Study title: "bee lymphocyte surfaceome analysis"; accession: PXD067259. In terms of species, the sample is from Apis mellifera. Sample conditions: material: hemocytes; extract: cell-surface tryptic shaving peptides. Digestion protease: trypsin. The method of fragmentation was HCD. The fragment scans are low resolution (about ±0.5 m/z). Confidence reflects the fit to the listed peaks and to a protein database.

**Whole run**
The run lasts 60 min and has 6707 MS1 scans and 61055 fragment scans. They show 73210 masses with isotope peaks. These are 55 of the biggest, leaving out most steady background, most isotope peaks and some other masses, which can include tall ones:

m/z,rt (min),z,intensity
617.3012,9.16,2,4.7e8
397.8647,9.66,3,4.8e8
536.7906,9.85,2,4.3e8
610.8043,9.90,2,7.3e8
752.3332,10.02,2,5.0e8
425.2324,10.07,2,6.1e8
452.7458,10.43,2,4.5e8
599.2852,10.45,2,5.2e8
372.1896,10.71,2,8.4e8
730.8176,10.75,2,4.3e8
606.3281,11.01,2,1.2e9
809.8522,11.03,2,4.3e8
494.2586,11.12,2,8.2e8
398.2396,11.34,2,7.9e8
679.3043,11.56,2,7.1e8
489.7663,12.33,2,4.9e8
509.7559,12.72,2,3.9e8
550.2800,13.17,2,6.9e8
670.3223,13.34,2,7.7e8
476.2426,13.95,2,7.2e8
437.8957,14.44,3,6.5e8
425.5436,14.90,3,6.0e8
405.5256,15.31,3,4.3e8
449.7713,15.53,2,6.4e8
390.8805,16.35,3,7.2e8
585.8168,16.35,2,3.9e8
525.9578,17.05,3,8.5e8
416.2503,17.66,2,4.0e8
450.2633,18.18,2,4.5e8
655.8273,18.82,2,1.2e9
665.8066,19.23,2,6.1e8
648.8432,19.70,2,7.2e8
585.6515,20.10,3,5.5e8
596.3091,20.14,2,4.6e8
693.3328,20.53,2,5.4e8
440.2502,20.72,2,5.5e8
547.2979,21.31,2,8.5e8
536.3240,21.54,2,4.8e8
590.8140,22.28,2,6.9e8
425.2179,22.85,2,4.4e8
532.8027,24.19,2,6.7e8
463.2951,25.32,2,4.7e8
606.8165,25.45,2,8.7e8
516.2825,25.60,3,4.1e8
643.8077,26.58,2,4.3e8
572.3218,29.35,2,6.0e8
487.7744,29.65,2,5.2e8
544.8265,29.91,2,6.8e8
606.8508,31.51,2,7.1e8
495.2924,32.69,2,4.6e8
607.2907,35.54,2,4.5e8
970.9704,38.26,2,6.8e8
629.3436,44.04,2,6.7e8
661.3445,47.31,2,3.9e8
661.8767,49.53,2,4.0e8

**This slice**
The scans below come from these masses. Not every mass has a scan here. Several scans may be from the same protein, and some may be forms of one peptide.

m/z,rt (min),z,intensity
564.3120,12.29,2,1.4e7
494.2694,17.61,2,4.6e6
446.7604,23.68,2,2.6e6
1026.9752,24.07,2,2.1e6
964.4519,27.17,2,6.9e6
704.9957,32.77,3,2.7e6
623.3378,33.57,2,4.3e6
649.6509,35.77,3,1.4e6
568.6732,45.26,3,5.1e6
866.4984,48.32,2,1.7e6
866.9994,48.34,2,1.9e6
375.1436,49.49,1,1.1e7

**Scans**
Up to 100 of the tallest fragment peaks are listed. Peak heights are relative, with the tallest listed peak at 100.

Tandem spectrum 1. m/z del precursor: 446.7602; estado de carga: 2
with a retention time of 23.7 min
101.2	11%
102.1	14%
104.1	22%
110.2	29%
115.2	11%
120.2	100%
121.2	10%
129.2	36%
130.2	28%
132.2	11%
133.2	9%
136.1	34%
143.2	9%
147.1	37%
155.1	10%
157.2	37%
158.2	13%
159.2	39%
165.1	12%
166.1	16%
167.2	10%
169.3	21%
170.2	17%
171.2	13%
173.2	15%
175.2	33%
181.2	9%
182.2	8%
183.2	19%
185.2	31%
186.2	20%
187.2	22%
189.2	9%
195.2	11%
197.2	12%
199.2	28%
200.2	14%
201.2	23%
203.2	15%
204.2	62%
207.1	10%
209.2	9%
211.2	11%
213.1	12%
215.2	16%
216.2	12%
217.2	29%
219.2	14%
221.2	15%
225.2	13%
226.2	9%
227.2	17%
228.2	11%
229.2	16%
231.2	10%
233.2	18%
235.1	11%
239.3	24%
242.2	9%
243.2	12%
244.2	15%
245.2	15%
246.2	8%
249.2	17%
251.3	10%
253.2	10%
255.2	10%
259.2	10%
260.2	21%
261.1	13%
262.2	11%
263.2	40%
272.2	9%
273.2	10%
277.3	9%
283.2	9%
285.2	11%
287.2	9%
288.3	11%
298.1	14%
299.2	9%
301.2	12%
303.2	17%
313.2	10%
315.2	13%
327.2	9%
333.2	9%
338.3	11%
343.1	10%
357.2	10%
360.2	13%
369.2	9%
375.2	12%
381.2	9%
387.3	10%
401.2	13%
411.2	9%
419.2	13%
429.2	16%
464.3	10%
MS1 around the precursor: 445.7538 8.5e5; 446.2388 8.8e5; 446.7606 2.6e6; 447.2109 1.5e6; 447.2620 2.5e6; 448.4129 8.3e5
Proposed peptide: VSEIGFIK (40%)
Assigned peaks: 120.2 -> imm. F; 129.2 -> y1-H2O; 147.1 -> y1; 159.2 -> a2; 187.2 -> b2; 260.2 -> y2; 429.2 -> b4; 464.3 -> y4

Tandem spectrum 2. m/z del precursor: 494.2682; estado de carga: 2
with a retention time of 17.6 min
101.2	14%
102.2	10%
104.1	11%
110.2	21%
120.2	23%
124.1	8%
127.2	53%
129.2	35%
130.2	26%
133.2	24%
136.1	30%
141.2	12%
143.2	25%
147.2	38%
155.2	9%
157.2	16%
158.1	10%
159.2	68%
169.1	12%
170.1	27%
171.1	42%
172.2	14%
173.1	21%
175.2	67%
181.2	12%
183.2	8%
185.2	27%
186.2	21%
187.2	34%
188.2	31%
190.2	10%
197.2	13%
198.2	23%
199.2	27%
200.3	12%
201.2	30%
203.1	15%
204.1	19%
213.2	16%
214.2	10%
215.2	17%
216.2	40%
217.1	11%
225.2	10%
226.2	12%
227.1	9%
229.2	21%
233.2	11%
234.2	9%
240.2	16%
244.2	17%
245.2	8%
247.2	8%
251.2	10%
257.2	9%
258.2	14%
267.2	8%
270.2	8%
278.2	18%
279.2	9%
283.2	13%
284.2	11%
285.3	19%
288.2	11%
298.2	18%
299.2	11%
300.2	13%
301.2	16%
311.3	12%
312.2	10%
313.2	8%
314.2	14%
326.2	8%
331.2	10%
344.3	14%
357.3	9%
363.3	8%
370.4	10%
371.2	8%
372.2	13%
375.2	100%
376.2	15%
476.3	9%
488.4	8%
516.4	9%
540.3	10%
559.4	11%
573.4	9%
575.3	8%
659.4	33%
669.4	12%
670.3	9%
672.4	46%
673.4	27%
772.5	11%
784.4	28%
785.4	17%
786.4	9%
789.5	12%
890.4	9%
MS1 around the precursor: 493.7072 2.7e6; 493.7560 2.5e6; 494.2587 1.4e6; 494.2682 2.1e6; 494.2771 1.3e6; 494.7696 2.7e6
Proposed peptide: NTIGNIPMK (99%)
Assigned peaks: 104.1 -> imm. M; 129.2 -> y1-H2O; 147.2 -> y1; 198.2 -> b2-H2O; 199.2 -> b2-NH3; 216.2 -> b2; 278.2 -> y2; 301.2 -> a3; 311.3 -> b3-H2O; 357.3 -> y3-H2O; 375.2 -> y3; 376.2 -> y3 M+1; 488.4 -> y4; 659.4 -> y6; 772.5 -> y7

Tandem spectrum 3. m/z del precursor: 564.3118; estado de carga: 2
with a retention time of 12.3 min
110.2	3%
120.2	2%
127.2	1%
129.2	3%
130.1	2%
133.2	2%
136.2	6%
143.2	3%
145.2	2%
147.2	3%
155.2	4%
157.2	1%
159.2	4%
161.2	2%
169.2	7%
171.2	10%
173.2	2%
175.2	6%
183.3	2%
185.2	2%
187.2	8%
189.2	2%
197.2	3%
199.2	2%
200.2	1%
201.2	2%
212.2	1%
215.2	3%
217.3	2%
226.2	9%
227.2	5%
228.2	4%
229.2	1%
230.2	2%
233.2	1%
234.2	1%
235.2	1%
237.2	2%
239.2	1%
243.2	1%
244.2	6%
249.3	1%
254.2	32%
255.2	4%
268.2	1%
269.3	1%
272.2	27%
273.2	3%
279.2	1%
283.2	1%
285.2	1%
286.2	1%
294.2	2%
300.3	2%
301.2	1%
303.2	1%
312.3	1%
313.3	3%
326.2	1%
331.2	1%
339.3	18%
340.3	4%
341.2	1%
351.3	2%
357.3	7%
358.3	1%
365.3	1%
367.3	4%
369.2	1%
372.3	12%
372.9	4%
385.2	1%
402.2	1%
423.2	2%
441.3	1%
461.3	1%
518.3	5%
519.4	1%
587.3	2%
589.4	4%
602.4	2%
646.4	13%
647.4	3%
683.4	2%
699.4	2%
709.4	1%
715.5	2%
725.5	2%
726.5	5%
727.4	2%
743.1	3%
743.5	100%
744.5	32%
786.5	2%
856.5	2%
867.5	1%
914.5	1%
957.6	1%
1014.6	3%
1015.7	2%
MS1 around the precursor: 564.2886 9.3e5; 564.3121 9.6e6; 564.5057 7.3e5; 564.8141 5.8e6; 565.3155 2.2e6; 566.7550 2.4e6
Proposed peptide: VDRSTSPLPR (50%)
Assigned peaks: 175.2 -> y1; 187.2 -> a2; 197.2 -> b2-H2O; 215.2 -> b2; 254.2 -> y2-H2O; 272.2 -> y2; 367.3 -> y3-H2O; 372.3 -> b7(2+); 646.4 -> b6; 647.4 -> b6 M+1; 715.5 -> a7; 725.5 -> b7-H2O; 726.5 -> b7-NH3; 727.4 -> b7-NH3 M+1; 743.5 -> b7; 744.5 -> b7 M+1; 856.5 -> b8

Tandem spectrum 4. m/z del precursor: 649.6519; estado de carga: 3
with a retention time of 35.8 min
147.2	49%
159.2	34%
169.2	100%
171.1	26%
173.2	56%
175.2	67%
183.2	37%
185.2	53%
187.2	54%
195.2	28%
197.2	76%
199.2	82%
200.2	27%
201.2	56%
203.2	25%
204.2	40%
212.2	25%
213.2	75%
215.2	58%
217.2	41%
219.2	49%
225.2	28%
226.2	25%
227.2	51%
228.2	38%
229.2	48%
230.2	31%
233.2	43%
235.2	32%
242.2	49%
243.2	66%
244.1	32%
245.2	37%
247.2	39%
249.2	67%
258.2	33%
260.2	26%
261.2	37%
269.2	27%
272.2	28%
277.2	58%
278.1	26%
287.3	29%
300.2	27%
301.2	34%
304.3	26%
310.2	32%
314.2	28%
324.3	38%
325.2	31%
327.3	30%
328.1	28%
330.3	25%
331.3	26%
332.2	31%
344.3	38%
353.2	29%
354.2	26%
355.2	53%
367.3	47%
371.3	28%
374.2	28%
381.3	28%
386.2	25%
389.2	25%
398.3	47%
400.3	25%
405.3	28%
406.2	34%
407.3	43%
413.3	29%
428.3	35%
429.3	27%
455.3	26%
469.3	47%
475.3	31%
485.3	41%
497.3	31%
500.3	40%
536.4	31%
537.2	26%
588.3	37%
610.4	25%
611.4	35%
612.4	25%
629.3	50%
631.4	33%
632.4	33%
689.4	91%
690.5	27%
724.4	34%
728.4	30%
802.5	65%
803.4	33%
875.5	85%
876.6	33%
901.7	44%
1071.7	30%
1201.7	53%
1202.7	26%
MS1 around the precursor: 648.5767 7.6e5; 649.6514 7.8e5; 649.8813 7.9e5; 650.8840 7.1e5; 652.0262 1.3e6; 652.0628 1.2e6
Proposed peptide: no peptide assigned

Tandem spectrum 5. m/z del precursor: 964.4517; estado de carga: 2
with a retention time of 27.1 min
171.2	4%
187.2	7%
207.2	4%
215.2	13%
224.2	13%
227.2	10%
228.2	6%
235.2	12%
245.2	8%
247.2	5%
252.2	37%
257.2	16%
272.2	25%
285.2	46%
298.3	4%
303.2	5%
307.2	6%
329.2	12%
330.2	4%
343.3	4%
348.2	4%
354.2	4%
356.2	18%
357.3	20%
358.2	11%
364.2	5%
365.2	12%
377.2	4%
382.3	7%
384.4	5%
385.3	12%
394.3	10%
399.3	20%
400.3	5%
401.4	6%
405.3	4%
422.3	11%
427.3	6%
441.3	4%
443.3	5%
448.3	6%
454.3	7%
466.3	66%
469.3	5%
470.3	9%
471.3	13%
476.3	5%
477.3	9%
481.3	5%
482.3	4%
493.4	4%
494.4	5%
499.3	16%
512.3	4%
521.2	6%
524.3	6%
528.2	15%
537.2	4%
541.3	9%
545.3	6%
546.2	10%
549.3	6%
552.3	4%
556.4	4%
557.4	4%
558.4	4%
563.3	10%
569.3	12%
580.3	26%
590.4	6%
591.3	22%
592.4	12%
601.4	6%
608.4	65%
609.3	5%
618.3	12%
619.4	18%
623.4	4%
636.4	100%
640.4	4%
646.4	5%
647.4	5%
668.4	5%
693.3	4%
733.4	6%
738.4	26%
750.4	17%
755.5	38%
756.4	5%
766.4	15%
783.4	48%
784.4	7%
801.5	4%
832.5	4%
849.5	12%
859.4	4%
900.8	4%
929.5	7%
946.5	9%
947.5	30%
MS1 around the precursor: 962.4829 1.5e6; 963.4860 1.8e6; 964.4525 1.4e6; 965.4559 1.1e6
Proposed peptide: no reliable match

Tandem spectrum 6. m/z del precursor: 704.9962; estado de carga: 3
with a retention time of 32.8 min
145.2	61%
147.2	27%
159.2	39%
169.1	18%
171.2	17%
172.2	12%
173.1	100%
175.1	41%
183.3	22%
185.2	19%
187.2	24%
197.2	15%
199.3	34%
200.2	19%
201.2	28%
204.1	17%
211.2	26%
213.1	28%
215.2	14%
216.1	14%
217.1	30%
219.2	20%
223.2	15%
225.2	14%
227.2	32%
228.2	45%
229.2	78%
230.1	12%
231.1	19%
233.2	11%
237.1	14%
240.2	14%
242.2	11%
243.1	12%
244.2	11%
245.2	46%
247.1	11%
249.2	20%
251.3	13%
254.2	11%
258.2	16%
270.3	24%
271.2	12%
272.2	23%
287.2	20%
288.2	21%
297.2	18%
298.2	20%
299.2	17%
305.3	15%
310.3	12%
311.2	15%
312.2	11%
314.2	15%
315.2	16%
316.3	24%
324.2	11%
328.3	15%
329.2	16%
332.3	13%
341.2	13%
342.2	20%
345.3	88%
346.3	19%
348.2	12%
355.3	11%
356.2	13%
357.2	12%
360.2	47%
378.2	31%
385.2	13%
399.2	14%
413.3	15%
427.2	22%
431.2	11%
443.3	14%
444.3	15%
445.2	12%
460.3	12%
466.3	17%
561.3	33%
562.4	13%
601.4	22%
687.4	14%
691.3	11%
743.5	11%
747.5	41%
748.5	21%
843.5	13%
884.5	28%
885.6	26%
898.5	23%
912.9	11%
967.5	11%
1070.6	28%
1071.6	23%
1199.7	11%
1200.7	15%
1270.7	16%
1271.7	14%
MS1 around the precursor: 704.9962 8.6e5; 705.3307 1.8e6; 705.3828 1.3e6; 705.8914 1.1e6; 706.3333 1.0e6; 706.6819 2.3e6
Proposed peptide: TAVQWEQAEGEHWTDGIR (99%)
Assigned peaks: 145.2 -> a2; 159.2 -> imm. W; 173.1 -> b2; 175.1 -> y1; 270.3 -> y2-H2O; 272.2 -> b3; 288.2 -> y2; 328.3 -> y3-NH3; 345.3 -> y3; 460.3 -> y4; 561.3 -> y5; 562.4 -> y5 M+1; 687.4 -> a6; 747.5 -> y6; 748.5 -> y6 M+1; 843.5 -> b7; 884.5 -> y7; 1070.6 -> y9; 1071.6 -> y9 M+1; 1270.7 -> y11; 1271.7 -> y11 M+1

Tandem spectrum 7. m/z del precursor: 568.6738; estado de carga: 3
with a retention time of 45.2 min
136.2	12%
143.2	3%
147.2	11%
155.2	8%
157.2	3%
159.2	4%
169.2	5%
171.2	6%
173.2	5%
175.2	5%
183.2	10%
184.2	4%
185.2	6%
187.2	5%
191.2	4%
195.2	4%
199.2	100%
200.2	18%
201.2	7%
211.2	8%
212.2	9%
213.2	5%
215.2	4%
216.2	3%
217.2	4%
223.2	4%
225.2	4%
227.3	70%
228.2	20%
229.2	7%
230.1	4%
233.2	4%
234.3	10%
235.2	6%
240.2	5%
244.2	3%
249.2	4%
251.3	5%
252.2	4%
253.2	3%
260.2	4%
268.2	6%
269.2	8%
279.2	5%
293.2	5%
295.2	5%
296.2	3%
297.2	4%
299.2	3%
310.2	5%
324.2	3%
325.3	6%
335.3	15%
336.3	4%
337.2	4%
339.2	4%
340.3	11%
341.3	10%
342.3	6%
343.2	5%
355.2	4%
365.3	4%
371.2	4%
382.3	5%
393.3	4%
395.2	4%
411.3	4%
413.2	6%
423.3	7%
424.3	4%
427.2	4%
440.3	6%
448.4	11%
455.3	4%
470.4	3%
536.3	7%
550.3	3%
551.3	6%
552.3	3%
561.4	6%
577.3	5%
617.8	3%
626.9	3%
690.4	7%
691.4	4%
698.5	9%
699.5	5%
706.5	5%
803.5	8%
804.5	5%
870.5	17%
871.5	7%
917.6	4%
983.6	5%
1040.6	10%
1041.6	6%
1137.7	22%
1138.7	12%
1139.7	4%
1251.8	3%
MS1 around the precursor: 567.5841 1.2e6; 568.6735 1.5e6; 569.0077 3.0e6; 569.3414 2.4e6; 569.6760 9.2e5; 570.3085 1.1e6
Proposed peptide: ILLINPGIGDHLITSK (99%)
Assigned peaks: 147.2 -> y1; 199.2 -> a2; 217.2 -> y2-NH3; 227.3 -> b2; 234.3 -> y2; 335.3 -> y3; 340.3 -> b3; 448.4 -> y4; 561.4 -> y5; 698.5 -> y6; 699.5 -> y6 M+1; 870.5 -> y8; 871.5 -> y8 M+1; 983.6 -> y9; 1040.6 -> y10; 1041.6 -> y10 M+1; 1137.7 -> y11; 1138.7 -> y11 M+1; 1251.8 -> y12

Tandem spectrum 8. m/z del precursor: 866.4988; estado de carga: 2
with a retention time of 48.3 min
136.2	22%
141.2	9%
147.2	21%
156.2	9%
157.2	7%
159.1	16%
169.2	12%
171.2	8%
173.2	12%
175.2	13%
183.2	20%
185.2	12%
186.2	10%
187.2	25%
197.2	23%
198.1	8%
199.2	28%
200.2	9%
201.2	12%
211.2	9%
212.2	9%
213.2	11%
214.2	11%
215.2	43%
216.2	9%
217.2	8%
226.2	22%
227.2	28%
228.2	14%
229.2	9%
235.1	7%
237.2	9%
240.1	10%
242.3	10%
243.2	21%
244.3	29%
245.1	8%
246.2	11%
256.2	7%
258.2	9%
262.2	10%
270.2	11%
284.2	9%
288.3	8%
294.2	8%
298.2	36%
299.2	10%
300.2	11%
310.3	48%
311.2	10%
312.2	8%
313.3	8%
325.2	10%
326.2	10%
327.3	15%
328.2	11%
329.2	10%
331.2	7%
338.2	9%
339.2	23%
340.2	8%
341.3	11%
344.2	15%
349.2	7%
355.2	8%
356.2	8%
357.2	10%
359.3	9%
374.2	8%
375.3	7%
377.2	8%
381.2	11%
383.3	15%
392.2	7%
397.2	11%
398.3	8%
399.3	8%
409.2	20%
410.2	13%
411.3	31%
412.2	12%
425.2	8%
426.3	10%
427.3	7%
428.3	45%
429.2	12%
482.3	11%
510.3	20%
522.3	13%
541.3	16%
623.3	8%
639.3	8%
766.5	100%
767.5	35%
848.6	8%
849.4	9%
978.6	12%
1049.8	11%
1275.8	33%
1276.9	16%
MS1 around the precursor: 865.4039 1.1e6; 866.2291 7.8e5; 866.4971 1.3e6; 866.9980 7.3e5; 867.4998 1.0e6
Proposed peptide: LTIEPEALVPQLPSPK (99%)
Assigned peaks: 147.2 -> y1; 187.2 -> a2; 197.2 -> b2-H2O; 215.2 -> b2; 226.2 -> y2-H2O; 227.2 -> y2-NH3; 244.3 -> y2; 300.2 -> a3; 310.3 -> b3-H2O; 313.3 -> y3-H2O; 328.2 -> b3; 331.2 -> y3; 411.3 -> y4-NH3; 428.3 -> y4; 429.2 -> y4 M+1; 541.3 -> y5; 766.5 -> y7; 767.5 -> y7 M+1; 848.6 -> y8-NH3; 849.4 -> b8-H2O; 978.6 -> y9; 1049.8 -> y10; 1275.8 -> y12; 1276.9 -> y12 M+1

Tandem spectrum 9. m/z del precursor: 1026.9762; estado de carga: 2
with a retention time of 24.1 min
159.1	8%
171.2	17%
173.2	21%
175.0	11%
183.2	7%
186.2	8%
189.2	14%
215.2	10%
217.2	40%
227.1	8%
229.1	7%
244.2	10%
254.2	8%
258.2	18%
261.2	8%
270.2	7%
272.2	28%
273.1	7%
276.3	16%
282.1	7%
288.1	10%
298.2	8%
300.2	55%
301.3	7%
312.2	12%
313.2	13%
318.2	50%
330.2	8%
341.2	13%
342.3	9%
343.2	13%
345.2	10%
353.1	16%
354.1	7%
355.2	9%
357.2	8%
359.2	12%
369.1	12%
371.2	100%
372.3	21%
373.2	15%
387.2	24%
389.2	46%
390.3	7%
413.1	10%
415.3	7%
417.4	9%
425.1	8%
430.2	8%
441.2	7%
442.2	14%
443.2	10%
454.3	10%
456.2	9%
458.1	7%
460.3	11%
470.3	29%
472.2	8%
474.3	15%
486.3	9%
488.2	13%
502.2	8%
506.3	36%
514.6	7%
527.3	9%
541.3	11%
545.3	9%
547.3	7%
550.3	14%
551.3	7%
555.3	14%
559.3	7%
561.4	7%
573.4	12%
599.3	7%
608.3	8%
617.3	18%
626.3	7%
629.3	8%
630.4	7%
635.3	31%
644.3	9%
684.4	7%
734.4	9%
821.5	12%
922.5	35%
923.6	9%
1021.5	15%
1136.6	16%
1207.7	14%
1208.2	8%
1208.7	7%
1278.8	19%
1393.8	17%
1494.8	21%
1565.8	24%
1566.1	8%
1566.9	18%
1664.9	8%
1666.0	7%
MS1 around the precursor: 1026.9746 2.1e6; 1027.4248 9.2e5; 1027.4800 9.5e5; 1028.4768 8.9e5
Proposed peptide: SETAVATDAADVTSVETEEK (99%)
Assigned peaks: 189.2 -> a2; 217.2 -> b2; 258.2 -> y2-H2O; 276.3 -> y2; 300.2 -> b3-H2O; 318.2 -> b3; 371.2 -> b4-H2O; 372.3 -> b4-H2O M+1; 387.2 -> y3-H2O; 389.2 -> b4; 390.3 -> b4 M+1; 460.3 -> a5; 470.3 -> b5-H2O; 488.2 -> b5; 506.3 -> y4; 541.3 -> b6-H2O; 559.3 -> b6; 635.3 -> y5; 734.4 -> y6; 821.5 -> y7; 922.5 -> y8; 923.6 -> y8 M+1; 1021.5 -> y9; 1136.6 -> y10; 1207.7 -> y11; 1278.8 -> y12; 1393.8 -> y13; 1494.8 -> y14; 1565.8 -> y15; 1664.9 -> y16; 1666.0 -> y16 M+1

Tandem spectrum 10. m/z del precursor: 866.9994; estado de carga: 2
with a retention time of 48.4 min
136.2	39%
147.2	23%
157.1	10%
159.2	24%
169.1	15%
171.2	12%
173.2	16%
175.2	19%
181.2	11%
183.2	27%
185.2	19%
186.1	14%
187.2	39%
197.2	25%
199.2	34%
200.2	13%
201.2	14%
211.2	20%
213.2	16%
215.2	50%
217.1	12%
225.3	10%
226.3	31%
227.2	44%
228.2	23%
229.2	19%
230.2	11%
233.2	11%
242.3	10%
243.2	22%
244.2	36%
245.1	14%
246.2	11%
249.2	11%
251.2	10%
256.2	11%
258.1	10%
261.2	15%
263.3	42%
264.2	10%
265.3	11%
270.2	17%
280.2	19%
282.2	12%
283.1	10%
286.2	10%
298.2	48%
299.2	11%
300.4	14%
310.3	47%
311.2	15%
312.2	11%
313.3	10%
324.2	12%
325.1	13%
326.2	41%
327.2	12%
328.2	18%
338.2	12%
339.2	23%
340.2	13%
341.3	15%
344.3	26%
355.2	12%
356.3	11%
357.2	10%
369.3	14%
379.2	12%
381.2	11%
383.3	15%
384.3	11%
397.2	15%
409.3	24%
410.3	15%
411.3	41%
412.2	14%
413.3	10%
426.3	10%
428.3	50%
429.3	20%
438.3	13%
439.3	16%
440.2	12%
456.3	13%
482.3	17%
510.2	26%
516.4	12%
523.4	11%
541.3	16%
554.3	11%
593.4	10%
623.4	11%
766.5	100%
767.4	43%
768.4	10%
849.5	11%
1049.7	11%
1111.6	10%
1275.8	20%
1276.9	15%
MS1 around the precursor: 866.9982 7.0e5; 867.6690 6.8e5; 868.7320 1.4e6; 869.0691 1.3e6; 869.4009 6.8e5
Proposed peptide: LTIEPEALVPQLPSPK picked at isotope +1 (99%)
Assigned peaks: 147.2 -> y1; 187.2 -> a2; 197.2 -> b2-H2O; 215.2 -> b2; 226.3 -> y2-H2O; 227.2 -> y2-NH3; 244.2 -> y2; 300.4 -> a3; 310.3 -> b3-H2O; 328.2 -> b3; 411.3 -> y4-NH3; 412.2 -> y4-NH3 M+1; 428.3 -> y4; 439.3 -> b4-H2O; 523.4 -> y5-H2O; 541.3 -> y5; 554.3 -> b5; 766.5 -> y7; 767.4 -> y7 M+1; 849.5 -> b8-H2O; 1049.7 -> y10; 1275.8 -> y12; 1276.9 -> y12 M+1

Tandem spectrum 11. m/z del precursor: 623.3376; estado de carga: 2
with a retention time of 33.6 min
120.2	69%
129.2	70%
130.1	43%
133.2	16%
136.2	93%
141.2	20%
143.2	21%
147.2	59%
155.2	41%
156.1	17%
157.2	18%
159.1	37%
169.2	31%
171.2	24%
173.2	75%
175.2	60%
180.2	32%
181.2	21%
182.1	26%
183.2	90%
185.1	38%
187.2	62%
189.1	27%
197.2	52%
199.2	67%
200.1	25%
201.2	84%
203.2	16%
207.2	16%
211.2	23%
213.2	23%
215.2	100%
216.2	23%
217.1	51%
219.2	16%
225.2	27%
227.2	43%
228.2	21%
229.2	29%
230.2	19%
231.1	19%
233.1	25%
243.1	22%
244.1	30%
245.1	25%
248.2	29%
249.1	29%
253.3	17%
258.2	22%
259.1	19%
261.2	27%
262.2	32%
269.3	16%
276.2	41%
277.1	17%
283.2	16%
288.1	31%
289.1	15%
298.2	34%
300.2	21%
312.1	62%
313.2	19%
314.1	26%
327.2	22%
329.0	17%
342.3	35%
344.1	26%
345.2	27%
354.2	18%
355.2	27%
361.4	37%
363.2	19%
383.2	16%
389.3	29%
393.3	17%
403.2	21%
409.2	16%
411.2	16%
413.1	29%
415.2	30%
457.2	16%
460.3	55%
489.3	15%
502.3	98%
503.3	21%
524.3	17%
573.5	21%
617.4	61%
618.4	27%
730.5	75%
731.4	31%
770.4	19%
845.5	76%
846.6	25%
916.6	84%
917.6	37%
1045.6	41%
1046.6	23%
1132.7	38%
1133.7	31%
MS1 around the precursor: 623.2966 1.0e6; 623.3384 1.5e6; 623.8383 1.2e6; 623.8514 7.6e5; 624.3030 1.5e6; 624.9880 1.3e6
Proposed peptide: LSEADIDLITR (99%)
Assigned peaks: 157.2 -> y1-H2O; 173.2 -> a2; 175.2 -> y1; 183.2 -> b2-H2O; 201.2 -> b2; 258.2 -> y2-H2O; 276.2 -> y2; 383.2 -> b4-H2O; 389.3 -> y3; 502.3 -> y4; 503.3 -> y4 M+1; 617.4 -> y5; 618.4 -> y5 M+1; 730.5 -> y6; 731.4 -> y6 M+1; 845.5 -> y7; 846.6 -> y7 M+1; 916.6 -> y8; 917.6 -> y8 M+1; 1045.6 -> y9; 1046.6 -> y9 M+1; 1132.7 -> y10; 1133.7 -> y10 M+1

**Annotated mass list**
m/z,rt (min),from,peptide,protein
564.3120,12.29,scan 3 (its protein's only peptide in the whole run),VDRSTSPLPR (uncertain),"GAT-1B, if the peptide is right (rests on one peptide)"
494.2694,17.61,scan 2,NTIGNIPMK,Ribosome biogenesis protein BOP1 homolog (A0A7M7MQ21)
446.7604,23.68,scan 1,VSEIGFIK (only a guess),"Piezo-type mechanosensitive ion channel component isoform X1 (A0A7M7GM66), if the peptide is right"
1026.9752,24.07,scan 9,SETAVATDAADVTSVETEEK,Piezo-type mechanosensitive ion channel component isoform X1 (A0A7M7GM66)
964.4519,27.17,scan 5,unknown,-
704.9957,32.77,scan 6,TAVQWEQAEGEHWTDGIR,Ribosome biogenesis protein BOP1 homolog (A0A7M7MQ21)
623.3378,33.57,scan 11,LSEADIDLITR,Ribosome biogenesis protein BOP1 homolog (A0A7M7MQ21)
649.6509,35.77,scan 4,unknown,-
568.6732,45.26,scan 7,ILLINPGIGDHLITSK,Ribosome biogenesis protein BOP1 homolog (A0A7M7MQ21)
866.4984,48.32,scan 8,LTIEPEALVPQLPSPK,Ribosome biogenesis protein BOP1 homolog (A0A7M7MQ21)
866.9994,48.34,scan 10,LTIEPEALVPQLPSPK picked at isotope +1,Ribosome biogenesis protein BOP1 homolog (A0A7M7MQ21)
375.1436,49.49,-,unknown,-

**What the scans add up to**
- Scans 2, 6, 7, 8, 10 and 11: 5 peptides of Ribosome biogenesis protein BOP1 homolog (LOC551531, A0A7M7MQ21). These scans cover residues 265-273, 326-336, 520-535, 618-633 and 654-671 of its 889 residues.